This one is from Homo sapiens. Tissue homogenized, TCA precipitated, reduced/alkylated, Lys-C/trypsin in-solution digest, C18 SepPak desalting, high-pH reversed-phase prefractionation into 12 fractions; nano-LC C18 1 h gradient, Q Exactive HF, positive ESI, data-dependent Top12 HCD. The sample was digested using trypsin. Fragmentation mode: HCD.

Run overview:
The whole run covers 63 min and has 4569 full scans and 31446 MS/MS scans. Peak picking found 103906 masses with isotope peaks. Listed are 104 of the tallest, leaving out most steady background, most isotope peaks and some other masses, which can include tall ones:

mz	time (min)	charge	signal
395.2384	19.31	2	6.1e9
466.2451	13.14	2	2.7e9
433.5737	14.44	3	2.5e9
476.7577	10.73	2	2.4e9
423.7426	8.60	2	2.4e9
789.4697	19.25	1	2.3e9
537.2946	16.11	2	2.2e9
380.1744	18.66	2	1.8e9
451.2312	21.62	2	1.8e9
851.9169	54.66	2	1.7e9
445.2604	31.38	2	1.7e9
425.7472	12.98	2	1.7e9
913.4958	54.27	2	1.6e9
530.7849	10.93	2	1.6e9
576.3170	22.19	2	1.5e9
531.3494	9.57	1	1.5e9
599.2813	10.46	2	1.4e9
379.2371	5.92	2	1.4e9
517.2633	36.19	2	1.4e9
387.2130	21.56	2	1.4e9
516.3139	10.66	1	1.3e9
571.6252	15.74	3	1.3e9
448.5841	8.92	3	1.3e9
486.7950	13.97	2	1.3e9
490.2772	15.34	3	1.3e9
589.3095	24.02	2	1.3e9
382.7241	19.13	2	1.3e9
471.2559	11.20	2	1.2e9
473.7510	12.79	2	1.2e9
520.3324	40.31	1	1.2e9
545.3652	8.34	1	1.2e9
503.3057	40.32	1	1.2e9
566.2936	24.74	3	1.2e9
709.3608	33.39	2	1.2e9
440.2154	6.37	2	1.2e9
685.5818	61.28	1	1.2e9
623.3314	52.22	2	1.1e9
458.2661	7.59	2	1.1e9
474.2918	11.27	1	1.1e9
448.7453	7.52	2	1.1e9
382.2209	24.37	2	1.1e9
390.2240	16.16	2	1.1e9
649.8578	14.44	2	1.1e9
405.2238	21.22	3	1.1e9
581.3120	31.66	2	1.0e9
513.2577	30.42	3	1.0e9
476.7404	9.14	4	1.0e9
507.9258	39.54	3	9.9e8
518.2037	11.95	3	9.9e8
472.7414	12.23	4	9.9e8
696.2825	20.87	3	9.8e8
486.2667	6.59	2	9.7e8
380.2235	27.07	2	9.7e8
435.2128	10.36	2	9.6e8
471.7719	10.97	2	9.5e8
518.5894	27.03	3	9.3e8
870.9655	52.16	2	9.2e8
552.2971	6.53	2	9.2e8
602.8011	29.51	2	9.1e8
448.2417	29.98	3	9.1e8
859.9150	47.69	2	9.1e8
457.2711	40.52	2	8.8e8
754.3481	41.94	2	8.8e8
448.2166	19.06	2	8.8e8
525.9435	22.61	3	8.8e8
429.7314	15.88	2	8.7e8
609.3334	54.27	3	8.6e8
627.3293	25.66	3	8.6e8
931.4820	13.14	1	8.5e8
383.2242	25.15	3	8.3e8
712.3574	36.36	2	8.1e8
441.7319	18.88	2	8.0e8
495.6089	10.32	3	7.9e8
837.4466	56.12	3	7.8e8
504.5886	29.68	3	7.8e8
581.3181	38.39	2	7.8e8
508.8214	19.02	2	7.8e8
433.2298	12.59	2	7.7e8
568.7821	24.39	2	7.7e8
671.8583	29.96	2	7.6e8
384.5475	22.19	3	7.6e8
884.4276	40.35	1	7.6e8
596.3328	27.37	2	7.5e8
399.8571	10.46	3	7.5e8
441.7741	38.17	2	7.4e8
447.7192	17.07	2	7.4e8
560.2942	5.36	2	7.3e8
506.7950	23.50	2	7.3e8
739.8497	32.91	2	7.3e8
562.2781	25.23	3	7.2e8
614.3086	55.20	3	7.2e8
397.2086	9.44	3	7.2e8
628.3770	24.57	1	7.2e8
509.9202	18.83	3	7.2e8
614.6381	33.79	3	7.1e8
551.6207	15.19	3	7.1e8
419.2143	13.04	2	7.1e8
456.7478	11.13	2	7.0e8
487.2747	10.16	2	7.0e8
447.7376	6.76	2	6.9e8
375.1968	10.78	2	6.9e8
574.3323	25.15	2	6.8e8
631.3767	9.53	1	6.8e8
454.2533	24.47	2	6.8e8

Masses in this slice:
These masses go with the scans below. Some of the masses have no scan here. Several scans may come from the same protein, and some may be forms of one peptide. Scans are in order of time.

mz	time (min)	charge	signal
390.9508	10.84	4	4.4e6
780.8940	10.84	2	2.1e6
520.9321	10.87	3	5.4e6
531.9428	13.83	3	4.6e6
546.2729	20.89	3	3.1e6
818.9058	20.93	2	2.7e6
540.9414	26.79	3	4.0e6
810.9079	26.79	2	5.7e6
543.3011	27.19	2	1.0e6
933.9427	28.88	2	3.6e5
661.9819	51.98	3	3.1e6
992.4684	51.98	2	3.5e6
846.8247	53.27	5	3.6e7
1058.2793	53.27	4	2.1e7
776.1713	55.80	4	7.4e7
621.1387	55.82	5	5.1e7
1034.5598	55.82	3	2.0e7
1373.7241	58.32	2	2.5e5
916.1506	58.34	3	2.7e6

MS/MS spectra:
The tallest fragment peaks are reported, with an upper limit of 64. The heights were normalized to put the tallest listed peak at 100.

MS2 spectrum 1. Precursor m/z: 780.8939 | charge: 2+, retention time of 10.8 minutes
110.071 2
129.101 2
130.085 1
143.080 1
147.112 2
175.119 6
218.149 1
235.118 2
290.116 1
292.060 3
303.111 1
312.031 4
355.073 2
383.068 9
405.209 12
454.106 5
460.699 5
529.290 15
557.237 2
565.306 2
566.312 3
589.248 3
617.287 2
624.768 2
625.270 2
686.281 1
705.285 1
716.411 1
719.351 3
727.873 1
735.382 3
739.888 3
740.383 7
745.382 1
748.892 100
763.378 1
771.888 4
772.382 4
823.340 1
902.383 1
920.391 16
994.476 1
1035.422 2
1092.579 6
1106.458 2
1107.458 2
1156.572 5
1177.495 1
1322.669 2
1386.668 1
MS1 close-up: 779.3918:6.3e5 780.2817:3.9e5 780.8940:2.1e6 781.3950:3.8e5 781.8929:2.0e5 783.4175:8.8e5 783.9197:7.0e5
Annotation:
* 175.119 = y1
* 405.209 = y3
* 617.287 = y5
* 745.382 = y6
* 529.290 = y9^2
* 143.080 = b2
* 290.116 = b3
* 1156.572 = b11
* 1386.668 = b13
* 1092.579 = b11-64
* 1322.669 = b13-64
* 748.892 = prec-64^2
* 771.888 = prec-18^2
* 772.382 = prec-17^2
Interpretation: AAM(+15.99)VDVGRKPDTER - confident, 99%
Protein: Molybdenum cofactor biosynthesis protein 1 (MOCS1, Q9NZB8)

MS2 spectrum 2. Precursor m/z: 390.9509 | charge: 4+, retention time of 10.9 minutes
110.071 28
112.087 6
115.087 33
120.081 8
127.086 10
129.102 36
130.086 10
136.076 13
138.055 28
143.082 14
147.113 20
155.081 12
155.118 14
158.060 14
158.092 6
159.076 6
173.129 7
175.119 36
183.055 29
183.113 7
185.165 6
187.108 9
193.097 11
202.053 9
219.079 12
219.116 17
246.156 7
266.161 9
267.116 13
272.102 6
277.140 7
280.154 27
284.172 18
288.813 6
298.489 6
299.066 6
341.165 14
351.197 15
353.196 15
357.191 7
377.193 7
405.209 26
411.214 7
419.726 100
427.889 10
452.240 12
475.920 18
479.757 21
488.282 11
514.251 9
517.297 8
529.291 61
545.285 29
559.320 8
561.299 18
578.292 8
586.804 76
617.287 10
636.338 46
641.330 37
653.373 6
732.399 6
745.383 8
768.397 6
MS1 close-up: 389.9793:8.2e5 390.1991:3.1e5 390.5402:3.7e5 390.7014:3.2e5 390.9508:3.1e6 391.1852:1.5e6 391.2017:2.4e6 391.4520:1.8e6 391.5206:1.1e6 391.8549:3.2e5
Same neutral mass as scan 1, at another charge and at about the same time. Shared peaks include scan 1's b2, y1, y3, y5, y6 and y9^2.
Annotation:
* 175.119 = y1
* 405.209 = y3
* 617.287 = y5
* 745.383 = y6
* 479.757 = y8^2
* 529.291 = y9^2
* 353.196 = y9^3
* 586.804 = y10^2
* 636.338 = y11^2
* 143.082 = b2
* 158.092 = y1-17
* 578.292 = y10-17^2
* 272.102 = b3-18
* 115.087 = a2
* 112.087 = imm(R-17)
Interpretation: AAM(+15.99)VDVGRKPDTER - confident, 99%
Protein: Molybdenum cofactor biosynthesis protein 1 (MOCS1, Q9NZB8)

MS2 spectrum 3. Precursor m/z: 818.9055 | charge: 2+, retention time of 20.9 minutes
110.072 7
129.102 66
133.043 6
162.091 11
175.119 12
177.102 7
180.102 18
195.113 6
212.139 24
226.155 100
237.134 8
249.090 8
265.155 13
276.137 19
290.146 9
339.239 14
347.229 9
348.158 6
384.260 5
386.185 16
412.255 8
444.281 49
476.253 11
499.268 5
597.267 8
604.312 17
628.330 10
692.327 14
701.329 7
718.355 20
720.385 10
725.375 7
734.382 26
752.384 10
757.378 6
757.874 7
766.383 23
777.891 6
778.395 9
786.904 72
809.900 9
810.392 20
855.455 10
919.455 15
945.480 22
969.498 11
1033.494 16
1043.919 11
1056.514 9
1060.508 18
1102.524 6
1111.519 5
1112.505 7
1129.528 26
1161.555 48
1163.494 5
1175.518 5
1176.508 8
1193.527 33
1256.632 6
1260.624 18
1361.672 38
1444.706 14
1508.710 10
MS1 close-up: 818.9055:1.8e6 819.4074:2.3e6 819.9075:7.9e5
Annotation:
* 347.229 = y3
* 444.281 = y4
* 604.312 = y5
* 718.355 = y6
* 945.480 = y8
* 1060.508 = y9
* 1161.555 = y10
* 1260.624 = y11
* 1361.672 = y12
* 1508.710 = y13
* 276.137 = b2
* 476.253 = b4
* 692.327 = b6
* 919.455 = b8
* 1033.494 = b9
* 1193.527 = b10
* 597.267 = b10^2
* 766.383 = b13^2
* 701.329 = y6-17
* 1444.706 = y13-64
* 212.139 = b2-64
* 412.255 = b4-64
* 628.330 = b6-64
* 855.455 = b8-64
* 969.498 = b9-64
* 1129.528 = b10-64
* 1175.518 = b10-18
* 1176.508 = b10-17
* 757.378 = b13-18^2
* 757.874 = b13-17^2
* 786.904 = prec-64^2
* 809.900 = prec-18^2
* 810.392 = prec-17^2
* 226.155 = int(PK)
* 249.090 = int(M(+15.99)T)
* 339.239 = int(PKL)
* 348.158 = int(M(+15.99)TV)
* 386.185 = int(C(+57.02)PK)
* 499.268 = int(C(+57.02)PKL)
* 133.043 = imm(C(cam))
Interpretation: KM(+15.99)TVTDQVNC(+57.02)PKLS - confident, 99%
Protein: Apolipoprotein D (APOD, P05090)

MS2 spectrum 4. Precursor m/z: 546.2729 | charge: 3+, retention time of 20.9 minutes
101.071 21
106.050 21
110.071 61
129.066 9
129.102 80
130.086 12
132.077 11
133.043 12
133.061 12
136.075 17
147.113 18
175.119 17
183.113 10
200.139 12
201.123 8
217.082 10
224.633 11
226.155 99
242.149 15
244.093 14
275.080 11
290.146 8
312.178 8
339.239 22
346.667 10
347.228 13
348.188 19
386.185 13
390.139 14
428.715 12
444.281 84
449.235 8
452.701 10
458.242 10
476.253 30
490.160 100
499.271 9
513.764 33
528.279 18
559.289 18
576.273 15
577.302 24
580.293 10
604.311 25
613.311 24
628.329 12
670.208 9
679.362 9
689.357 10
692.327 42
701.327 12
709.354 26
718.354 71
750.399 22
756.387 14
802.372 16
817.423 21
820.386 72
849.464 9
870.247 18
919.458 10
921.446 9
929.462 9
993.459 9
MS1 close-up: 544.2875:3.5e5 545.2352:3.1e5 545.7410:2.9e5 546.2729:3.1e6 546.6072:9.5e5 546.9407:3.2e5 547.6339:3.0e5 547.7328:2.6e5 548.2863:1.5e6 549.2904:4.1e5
The same neutral mass as scan 3, at another charge and at about the same time. Recurring here: scan 3's b4, b6, b8, y3, y4, y5 and y6.
Annotation:
* 106.050 = y1
* 347.228 = y3
* 444.281 = y4
* 604.311 = y5
* 718.354 = y6
* 817.423 = y7
* 476.253 = b4
* 577.302 = b5
* 692.327 = b6
* 346.667 = b6^2
* 820.386 = b7
* 919.458 = b8
* 201.123 = y2-18
* 701.327 = y6-17
* 458.242 = b4-18
* 559.289 = b5-18
* 628.329 = b6-64
* 756.387 = b7-64
* 802.372 = b7-18
* 339.239 = int(PKL)
* 386.185 = int(C(+57.02)PK)
* 499.271 = int(C(+57.02)PKL)
* 101.071 = imm(Q)
* 133.043 = imm(C(cam))
Interpretation: KM(+15.99)TVTDQVNC(+57.02)PKLS - confident, 99%
Protein: Apolipoprotein D (APOD, P05090)

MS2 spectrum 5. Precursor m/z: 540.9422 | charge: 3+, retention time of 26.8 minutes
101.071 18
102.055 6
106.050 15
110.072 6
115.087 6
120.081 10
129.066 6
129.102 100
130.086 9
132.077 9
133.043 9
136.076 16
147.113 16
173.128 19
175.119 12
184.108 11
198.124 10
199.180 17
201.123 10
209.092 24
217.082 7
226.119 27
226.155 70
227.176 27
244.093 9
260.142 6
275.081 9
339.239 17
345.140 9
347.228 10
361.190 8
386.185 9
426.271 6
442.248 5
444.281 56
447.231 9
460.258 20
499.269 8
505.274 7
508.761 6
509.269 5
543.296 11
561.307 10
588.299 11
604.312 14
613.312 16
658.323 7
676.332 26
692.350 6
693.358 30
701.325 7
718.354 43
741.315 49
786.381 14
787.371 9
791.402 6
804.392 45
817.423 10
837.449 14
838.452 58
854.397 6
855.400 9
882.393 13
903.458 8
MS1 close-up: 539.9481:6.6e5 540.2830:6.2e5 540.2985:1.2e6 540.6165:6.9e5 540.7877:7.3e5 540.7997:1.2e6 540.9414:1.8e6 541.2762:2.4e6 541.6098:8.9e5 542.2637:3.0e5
Relative to scan 3, the neutral mass is about 15.99 Da lighter. The peaks in common include scan 3's y3, y4, y5 and y6. Moved by the same mass: scan 3's b2 to 260.142, b4 to 460.258, b6 to 676.332, b8 to 903.458.
Annotation:
* 106.050 = y1
* 347.228 = y3
* 444.281 = y4
* 604.312 = y5
* 718.354 = y6
* 817.423 = y7
* 260.142 = b2
* 361.190 = b3
* 460.258 = b4
* 561.307 = b5
* 676.332 = b6
* 804.392 = b7
* 903.458 = b8
* 201.123 = y2-18
* 426.271 = y4-18
* 701.325 = y6-17
* 442.248 = b4-18
* 543.296 = b5-18
* 658.323 = b6-18
* 786.381 = b7-18
* 787.371 = b7-17
* 339.239 = int(PKL)
* 345.140 = int(TDQ)
* 386.185 = int(C(+57.02)PK)
* 499.269 = int(C(+57.02)PKL)
* 101.071 = imm(Q)
* 133.043 = imm(C(cam))
Interpretation: KMTVTDQVNC(+57.02)PKLS - confident, 99%
Protein: Apolipoprotein D (APOD, P05090)

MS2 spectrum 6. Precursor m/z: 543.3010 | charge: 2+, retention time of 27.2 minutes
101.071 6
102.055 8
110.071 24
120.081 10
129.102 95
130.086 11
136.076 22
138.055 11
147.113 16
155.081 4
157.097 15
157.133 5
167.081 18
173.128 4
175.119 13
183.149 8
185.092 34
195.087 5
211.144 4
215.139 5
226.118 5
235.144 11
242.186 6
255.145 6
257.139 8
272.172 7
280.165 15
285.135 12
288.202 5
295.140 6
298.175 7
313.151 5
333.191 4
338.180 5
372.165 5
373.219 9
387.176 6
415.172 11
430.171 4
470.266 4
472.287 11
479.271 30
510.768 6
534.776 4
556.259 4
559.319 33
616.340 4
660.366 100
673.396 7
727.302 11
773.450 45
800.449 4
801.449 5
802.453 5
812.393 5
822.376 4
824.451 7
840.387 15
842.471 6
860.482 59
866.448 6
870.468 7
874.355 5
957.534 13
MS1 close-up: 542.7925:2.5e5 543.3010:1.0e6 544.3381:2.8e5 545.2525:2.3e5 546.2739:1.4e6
Annotation:
* 175.119 = y1
* 272.172 = y2
* 373.219 = y3
* 472.287 = y4
* 559.319 = y5
* 280.165 = y5^2
* 660.366 = y6
* 773.450 = y7
* 860.482 = y8
* 957.534 = y9
* 479.271 = y9^2
* 226.118 = b3
* 313.151 = b4
* 255.145 = y2-17
* 842.471 = y8-18
* 470.266 = y9-18^2
* 295.140 = b4-18
* 101.071 = a2
* 157.097 = int(PS-28)
* 167.081 = int(PS-18)
* 185.092 = int(PS)
* 215.139 = int(IT)
* 298.175 = int(PSI)
Interpretation: GAPSITSVTPR - confident, 99%
Protein: TRAF family member-associated NF-kappa-B activator (TANK, Q92844)

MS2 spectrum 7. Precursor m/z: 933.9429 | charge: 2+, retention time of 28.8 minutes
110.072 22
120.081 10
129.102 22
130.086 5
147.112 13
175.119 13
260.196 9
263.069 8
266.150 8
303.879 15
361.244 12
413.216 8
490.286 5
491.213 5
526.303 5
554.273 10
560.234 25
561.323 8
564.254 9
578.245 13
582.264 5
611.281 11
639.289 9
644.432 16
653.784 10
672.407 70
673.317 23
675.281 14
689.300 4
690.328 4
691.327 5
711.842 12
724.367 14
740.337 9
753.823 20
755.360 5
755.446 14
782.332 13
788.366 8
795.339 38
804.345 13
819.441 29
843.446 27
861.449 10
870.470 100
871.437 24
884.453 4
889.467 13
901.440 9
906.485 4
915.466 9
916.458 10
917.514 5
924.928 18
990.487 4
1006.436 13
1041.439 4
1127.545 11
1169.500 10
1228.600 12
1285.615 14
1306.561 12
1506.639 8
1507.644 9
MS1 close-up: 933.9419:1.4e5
Annotation:
* 147.112 = y1
* 260.196 = y2
* 361.244 = y3
* 490.286 = y4
* 561.323 = y5
* 861.449 = y7
* 990.487 = y8
* 1127.545 = y9
* 1228.600 = y10
* 1285.615 = y11
* 711.842 = y12^2
* 755.360 = y13^2
* 582.264 = b5
* 639.289 = b6
* 740.337 = b7
* 1006.436 = b9
* 1169.500 = b10
* 1306.561 = b11
* 653.784 = b11^2
* 689.300 = b12^2
* 1506.639 = b13
* 753.823 = b13^2
* 804.345 = b14^2
* 129.102 = y1-18
* 130.086 = y1-17
* 564.254 = b5-18
* 795.339 = b14-18^2
* 554.273 = a5
* 924.928 = prec-18^2
* 110.072 = imm(H)
* 120.081 = imm(F)
* 1507.644 = b13 iso1
Interpretation: LN(-17.03)FSHGTHEYHAETIK - likely, 70%
Protein: Pyruvate kinase PKM (PKM, P14618), if the peptide is right

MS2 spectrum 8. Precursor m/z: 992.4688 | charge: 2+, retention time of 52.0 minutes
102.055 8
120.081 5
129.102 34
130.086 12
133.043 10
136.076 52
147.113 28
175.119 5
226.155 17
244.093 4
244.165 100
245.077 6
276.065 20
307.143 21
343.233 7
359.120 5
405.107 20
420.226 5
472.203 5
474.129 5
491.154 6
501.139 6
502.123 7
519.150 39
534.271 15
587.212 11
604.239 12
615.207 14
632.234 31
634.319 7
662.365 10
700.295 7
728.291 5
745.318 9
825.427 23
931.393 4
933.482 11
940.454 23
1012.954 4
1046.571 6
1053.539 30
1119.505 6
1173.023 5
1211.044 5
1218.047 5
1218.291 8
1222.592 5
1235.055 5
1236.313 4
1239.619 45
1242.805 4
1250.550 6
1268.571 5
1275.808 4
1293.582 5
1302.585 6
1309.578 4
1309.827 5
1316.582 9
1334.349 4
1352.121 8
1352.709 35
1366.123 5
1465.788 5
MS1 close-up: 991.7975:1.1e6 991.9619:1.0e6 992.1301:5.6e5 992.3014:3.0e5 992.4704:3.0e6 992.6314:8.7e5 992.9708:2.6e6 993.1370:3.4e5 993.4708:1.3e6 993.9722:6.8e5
Annotation:
* 147.113 = y1
* 307.143 = y2
* 420.226 = y3
* 534.271 = y4
* 662.365 = y5
* 825.427 = y6
* 940.454 = y7
* 1053.539 = y8
* 1239.619 = y9
* 1352.709 = y10
* 1465.788 = y11
* 276.065 = b2
* 405.107 = b3
* 519.150 = b4
* 632.234 = b5
* 745.318 = b6
* 931.393 = b7
* 129.102 = y1-18
* 130.086 = y1-17
* 1222.592 = y9-17
* 501.139 = b4-18
* 502.123 = b4-17
* 615.207 = b5-17
* 728.291 = b6-17
* 133.043 = a1
* 491.154 = a4
* 604.239 = a5
* 244.093 = int(EN)
* 245.077 = int(DE)
* 359.120 = int(DEN)
* 472.203 = int(DENI)
* 102.055 = imm(E)
* 136.076 = imm(Y)
Interpretation: C(+57.02)DENILWLDYKNIC(+57.02)K - confident, 99%
Protein: Pyruvate kinase PKM (PKM, P14618)

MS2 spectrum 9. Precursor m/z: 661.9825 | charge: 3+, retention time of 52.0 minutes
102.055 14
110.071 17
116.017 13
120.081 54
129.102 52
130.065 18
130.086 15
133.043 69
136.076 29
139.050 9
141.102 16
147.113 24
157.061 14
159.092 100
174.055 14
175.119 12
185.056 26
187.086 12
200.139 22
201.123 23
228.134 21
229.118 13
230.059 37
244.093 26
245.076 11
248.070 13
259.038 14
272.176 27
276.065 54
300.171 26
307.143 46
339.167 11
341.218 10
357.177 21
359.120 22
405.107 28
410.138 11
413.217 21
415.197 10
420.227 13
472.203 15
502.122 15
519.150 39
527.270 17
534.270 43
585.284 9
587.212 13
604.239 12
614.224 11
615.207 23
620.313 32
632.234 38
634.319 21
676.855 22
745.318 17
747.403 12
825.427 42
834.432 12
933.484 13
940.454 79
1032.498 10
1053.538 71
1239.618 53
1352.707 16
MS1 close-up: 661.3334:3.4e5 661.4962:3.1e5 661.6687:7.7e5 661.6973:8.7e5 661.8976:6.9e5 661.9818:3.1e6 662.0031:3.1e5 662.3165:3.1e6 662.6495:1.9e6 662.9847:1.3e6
Same neutral mass as scan 8, at another charge and at about the same time. The peaks in common include that scan's y2, y3, y4, y6, y7, y8, y9 and y10.
Annotation:
* 147.113 = y1
* 307.143 = y2
* 420.227 = y3
* 534.270 = y4
* 825.427 = y6
* 413.217 = y6^2
* 940.454 = y7
* 1053.538 = y8
* 527.270 = y8^2
* 1239.618 = y9
* 620.313 = y9^2
* 1352.707 = y10
* 676.855 = y10^2
* 276.065 = b2
* 405.107 = b3
* 519.150 = b4
* 632.234 = b5
* 745.318 = b6
* 129.102 = y1-18
* 130.086 = y1-17
* 502.122 = b4-17
* 614.224 = b5-18
* 615.207 = b5-17
* 133.043 = a1
* 248.070 = a2
* 604.239 = a5
* 200.139 = int(NI-28)
* 201.123 = int(LD-28)
* 228.134 = int(NI)
* 229.118 = int(LD)
* 244.093 = int(EN)
* 245.076 = int(DE)
* 272.176 = int(LW-28)
* 300.171 = int(LW)
* 339.167 = int(ENI-18)
* 341.218 = int(NIL)
* 357.177 = int(ENI)
* 359.120 = int(DEN)
* 415.197 = int(WLD)
* 472.203 = int(DENI)
* 102.055 = imm(E)
* 136.076 = imm(Y)
* 159.092 = imm(W)
Interpretation: C(+57.02)DENILWLDYKNIC(+57.02)K - confident, 99%
Protein: Pyruvate kinase PKM (PKM, P14618)

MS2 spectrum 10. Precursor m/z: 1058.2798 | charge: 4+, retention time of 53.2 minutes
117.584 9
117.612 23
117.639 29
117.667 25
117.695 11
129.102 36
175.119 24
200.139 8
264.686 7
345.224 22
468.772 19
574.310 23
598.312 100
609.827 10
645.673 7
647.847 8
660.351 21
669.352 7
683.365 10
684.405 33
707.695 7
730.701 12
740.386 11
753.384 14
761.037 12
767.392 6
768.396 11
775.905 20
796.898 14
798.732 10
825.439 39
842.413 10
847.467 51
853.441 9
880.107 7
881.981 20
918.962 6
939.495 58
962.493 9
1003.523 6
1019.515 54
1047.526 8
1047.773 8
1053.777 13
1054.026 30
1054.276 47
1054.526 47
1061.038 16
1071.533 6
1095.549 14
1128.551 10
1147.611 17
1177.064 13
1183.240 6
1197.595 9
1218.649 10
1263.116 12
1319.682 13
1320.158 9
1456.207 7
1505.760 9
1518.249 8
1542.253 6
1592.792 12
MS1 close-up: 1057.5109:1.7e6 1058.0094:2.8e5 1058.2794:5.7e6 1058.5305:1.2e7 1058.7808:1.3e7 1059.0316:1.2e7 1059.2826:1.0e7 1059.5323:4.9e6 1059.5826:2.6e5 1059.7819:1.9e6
Annotation:
* 175.119 = y1
* 345.224 = y3
* 684.405 = y6
* 847.467 = y7
* 962.493 = y8
* 1019.515 = y9
* 1147.611 = y10
* 574.310 = y10^2
* 1218.649 = y11
* 609.827 = y11^2
* 660.351 = y12^2
* 1505.760 = y14
* 753.384 = y14^2
* 1592.792 = y15
* 796.898 = y15^2
* 853.441 = y16^2
* 918.962 = y17^2
* 1177.064 = y22^2
* 1518.249 = y29^2
* 468.772 = b8^2
* 598.312 = b11^2
* 647.847 = b12^2
* 683.365 = b13^2
* 740.386 = b14^2
* 775.905 = b15^2
* 825.439 = b16^2
* 881.981 = b17^2
* 939.495 = b18^2
* 645.673 = b19^3
* 1003.523 = b20^2
* 669.352 = b20^3
* 1061.038 = b21^2
* 707.695 = b21^3
* 761.037 = b22^3
* 1197.595 = b23^2
* 798.732 = b23^3
* 1263.116 = b24^2
* 842.413 = b24^3
* 880.107 = b25^3
* 1456.207 = b28^2
* 1542.253 = b30^2
* 1128.551 = b33^3
* 767.392 = b15-17^2
* 1053.777 = prec-18^4
* 1054.026 = prec-17^4
* 200.139 = int(AK)
* 1054.276 = prec-17^4 iso1
* 1054.526 = prec-17^4 iso2
Interpretation: KPRPTRAEGSDVANAVLDGADC(+57.02)IMLSGETAKGDYPLEAVR - confident, 99%
Protein: Pyruvate kinase PKM (PKM, P14618)

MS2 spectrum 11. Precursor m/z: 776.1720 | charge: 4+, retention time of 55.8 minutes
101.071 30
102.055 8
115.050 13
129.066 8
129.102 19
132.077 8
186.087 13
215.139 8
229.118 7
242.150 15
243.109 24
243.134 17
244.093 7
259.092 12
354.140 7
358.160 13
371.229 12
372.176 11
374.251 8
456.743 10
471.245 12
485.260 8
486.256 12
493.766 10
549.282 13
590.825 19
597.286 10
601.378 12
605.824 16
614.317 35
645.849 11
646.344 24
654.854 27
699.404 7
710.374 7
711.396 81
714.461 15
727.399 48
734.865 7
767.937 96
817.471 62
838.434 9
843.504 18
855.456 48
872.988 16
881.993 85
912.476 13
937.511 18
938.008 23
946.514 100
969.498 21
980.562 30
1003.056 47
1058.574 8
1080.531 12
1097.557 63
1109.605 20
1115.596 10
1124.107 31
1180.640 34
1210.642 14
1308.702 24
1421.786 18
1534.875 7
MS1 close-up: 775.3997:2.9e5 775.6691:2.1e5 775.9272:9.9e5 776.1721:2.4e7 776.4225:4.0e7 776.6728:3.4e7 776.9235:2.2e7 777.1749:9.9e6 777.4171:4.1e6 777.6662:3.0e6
Annotation:
* 374.251 = y3
* 601.378 = y5
* 714.461 = y6
* 843.504 = y7
* 980.562 = y8
* 1109.605 = y9
* 1180.640 = y10
* 590.825 = y10^2
* 1308.702 = y11
* 654.854 = y11^2
* 1421.786 = y12
* 711.396 = y12^2
* 1534.875 = y13
* 767.937 = y13^2
* 817.471 = y14^2
* 881.993 = y15^2
* 946.514 = y16^2
* 1003.056 = y17^2
* 1124.107 = y20^2
* 371.229 = b3
* 486.256 = b4
* 614.317 = b5
* 727.399 = b6
* 855.456 = b7
* 912.476 = b8
* 456.743 = b8^2
* 969.498 = b9
* 1097.557 = b10
* 549.282 = b10^2
* 1210.642 = b11
* 605.824 = b11^2
* 734.865 = b13^2
* 129.102 = y1-18
* 645.849 = y11-18^2
* 646.344 = y11-17^2
* 872.988 = y15-18^2
* 937.511 = y16-18^2
* 938.008 = y16-17^2
* 1058.574 = y18-17^2
* 1115.596 = y20-17^2
* 597.286 = b5-17
* 710.374 = b6-17
* 838.434 = b7-17
* 1080.531 = b10-17
* 699.404 = a6
* 115.050 = int(GG)
* 186.087 = int(QG)
* 215.139 = int(LE-28)
* 229.118 = int(EV)
* 242.150 = int(QL)
* 243.109 = int(QGG)
* 243.134 = int(LE)
* 244.093 = int(DQ)
* 259.092 = int(EE)
* 358.160 = int(LED)
* 372.176 = int(LEE)
* 471.245 = int(LEEV)
* 101.071 = imm(Q)
* 102.055 = imm(E)
Interpretation: KLEDQLQGGQLEEVILQAEHELNLARK - confident, 99%
Protein: NADH dehydrogenase [ubiquinone] 1 alpha subcomplex subunit 5 (NDUFA5, Q16718)

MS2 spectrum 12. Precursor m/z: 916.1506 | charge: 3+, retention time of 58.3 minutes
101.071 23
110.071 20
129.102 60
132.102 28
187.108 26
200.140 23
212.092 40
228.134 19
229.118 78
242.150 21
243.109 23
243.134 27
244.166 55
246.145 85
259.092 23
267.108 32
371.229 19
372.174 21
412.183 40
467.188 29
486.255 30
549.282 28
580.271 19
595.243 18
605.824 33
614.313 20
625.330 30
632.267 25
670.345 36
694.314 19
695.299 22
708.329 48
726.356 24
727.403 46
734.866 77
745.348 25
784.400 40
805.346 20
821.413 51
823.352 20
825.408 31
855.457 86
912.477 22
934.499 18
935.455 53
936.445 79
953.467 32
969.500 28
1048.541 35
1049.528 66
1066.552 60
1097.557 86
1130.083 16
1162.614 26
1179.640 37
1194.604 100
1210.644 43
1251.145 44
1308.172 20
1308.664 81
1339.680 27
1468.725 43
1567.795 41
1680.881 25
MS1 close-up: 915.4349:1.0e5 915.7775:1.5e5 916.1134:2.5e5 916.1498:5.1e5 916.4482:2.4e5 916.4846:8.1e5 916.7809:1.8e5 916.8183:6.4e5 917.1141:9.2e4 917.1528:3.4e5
Compared with scan 11, the neutral mass is about 355.23 Da lighter. The peaks in common include that scan's b7, b8, b9, b10, b10^2, b11, b11^2 and b13^2. Moved by the same mass: scan 11's y5 to 246.145 (y2 here), y8 to 625.330 (y5 here), y10 to 825.408 (y7 here), y11 to 953.467 (y8 here), y12 to 1066.552 (y9 here).
Annotation:
* 132.102 = y1
* 246.145 = y2
* 625.330 = y5
* 825.408 = y7
* 953.467 = y8
* 1066.552 = y9
* 1179.640 = y10
* 371.229 = b3
* 486.255 = b4
* 614.313 = b5
* 727.403 = b6
* 855.457 = b7
* 912.477 = b8
* 969.500 = b9
* 1097.557 = b10
* 549.282 = b10^2
* 1210.644 = b11
* 605.824 = b11^2
* 1339.680 = b12
* 670.345 = b12^2
* 1468.725 = b13
* 734.866 = b13^2
* 1567.795 = b14
* 784.400 = b14^2
* 1680.881 = b15
* 1130.083 = b20^2
* 1194.604 = b21^2
* 1251.145 = b22^2
* 1308.172 = b23^2
* 228.134 = y2-18
* 229.118 = y2-17
* 935.455 = y8-18
* 936.445 = y8-17
* 1048.541 = y9-18
* 1049.528 = y9-17
* 1162.614 = y10-17
* 726.356 = b13-17^2
* 242.150 = int(QL)
* 243.109 = int(QGG)
* 243.134 = int(LE)
* 259.092 = int(EE)
* 267.108 = int(EH)
* 372.174 = int(LEE)
* 467.188 = int(AEHE)
* 101.071 = imm(Q)
* 110.071 = imm(H)
Interpretation: KLEDQLQGGQLEEVILQAEHELNL - confident, 99%
Protein: NADH dehydrogenase [ubiquinone] 1 alpha subcomplex subunit 5 (NDUFA5, Q16718)

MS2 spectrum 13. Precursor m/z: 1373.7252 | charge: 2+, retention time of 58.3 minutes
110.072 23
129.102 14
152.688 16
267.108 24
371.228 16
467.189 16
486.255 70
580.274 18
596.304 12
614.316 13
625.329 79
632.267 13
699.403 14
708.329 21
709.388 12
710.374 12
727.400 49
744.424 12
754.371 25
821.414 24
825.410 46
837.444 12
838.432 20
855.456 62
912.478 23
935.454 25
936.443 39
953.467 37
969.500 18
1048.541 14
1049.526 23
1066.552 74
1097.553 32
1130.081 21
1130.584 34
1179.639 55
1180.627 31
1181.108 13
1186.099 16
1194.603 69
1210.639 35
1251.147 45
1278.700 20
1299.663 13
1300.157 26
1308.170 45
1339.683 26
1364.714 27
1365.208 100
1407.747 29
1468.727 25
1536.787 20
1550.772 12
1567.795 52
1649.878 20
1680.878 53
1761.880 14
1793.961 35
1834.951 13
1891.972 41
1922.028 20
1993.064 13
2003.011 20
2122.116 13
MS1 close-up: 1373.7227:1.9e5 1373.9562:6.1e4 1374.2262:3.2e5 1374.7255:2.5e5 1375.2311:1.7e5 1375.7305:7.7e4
The same neutral mass as scan 12, in a different charge state and at about the same time. Recurring here: that scan's b21^2, b22^2, b23^2, y5, y7, y8, y9 and y10.
Annotation:
* 625.329 = y5
* 754.371 = y6
* 825.410 = y7
* 953.467 = y8
* 1066.552 = y9
* 1179.639 = y10
* 1278.700 = y11
* 1407.747 = y12
* 1536.787 = y13
* 1649.878 = y14
* 1834.951 = y16
* 1891.972 = y17
* 371.228 = b3
* 486.255 = b4
* 614.316 = b5
* 727.400 = b6
* 855.456 = b7
* 912.478 = b8
* 969.500 = b9
* 1097.553 = b10
* 1210.639 = b11
* 1339.683 = b12
* 1468.727 = b13
* 1567.795 = b14
* 1680.878 = b15
* 1793.961 = b16
* 1922.028 = b17
* 1993.064 = b18
* 2122.116 = b19
* 1130.081 = b20^2
* 1194.603 = b21^2
* 1251.147 = b22^2
* 1308.170 = b23^2
* 935.454 = y8-18
* 936.443 = y8-17
* 1048.541 = y9-18
* 1049.526 = y9-17
* 2003.011 = y18-17
* 596.304 = b5-18
* 709.388 = b6-18
* 710.374 = b6-17
* 837.444 = b7-18
* 838.432 = b7-17
* 1550.772 = b14-17
* 1186.099 = b21-17^2
* 1299.663 = b23-17^2
* 699.403 = a6
* 1364.714 = prec-18^2
* 1365.208 = prec-17^2
* 267.108 = int(EH)
* 467.189 = int(AEHE)
* 110.072 = imm(H)
* 1130.584 = b20^2 iso1
* 1300.157 = b23-17^2 iso1
Interpretation: KLEDQLQGGQLEEVILQAEHELNL - probable, 90%
Protein: NADH dehydrogenase [ubiquinone] 1 alpha subcomplex subunit 5 (NDUFA5, Q16718)

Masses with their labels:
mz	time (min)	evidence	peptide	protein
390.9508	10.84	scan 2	AAM(+15.99)VDVGRKPDTER	MOCS1
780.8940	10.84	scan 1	AAM(+15.99)VDVGRKPDTER	MOCS1
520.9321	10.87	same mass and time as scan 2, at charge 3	AAM(+15.99)VDVGRKPDTER	MOCS1
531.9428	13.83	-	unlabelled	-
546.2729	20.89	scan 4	KM(+15.99)TVTDQVNC(+57.02)PKLS	APOD
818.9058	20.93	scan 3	KM(+15.99)TVTDQVNC(+57.02)PKLS	APOD
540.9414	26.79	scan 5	KMTVTDQVNC(+57.02)PKLS	APOD
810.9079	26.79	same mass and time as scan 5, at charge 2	KMTVTDQVNC(+57.02)PKLS	APOD
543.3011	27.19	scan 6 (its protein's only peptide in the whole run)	GAPSITSVTPR	TANK (rests on one peptide)
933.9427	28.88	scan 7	LN(-17.03)FSHGTHEYHAETIK (uncertain)	PKM, if the peptide is right
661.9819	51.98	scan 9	C(+57.02)DENILWLDYKNIC(+57.02)K	PKM
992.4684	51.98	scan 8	C(+57.02)DENILWLDYKNIC(+57.02)K	PKM
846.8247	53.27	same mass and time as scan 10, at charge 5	KPRPTRAEGSDVANAVLDGADC(+57.02)IMLSGETAKGDYPLEAVR	PKM
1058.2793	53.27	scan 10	KPRPTRAEGSDVANAVLDGADC(+57.02)IMLSGETAKGDYPLEAVR	PKM
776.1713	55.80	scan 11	KLEDQLQGGQLEEVILQAEHELNLARK	NDUFA5
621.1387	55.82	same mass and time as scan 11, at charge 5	KLEDQLQGGQLEEVILQAEHELNLARK	NDUFA5
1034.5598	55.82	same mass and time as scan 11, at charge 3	KLEDQLQGGQLEEVILQAEHELNLARK	NDUFA5
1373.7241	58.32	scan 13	KLEDQLQGGQLEEVILQAEHELNL	NDUFA5
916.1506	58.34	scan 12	KLEDQLQGGQLEEVILQAEHELNL	NDUFA5

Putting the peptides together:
- Scans 8, 9 and 10: 2 peptides of Pyruvate kinase PKM (PKM, P14618). These scans cover residues 152-166 and 337-376 of its 531 residues. Scan 7 may belong here too.
- Scans 11, 12 and 13: 2 peptides of NADH dehydrogenase [ubiquinone] 1 alpha subcomplex subunit 5 (NDUFA5, Q16718). These scans cover residues 67-93 of its 116 residues.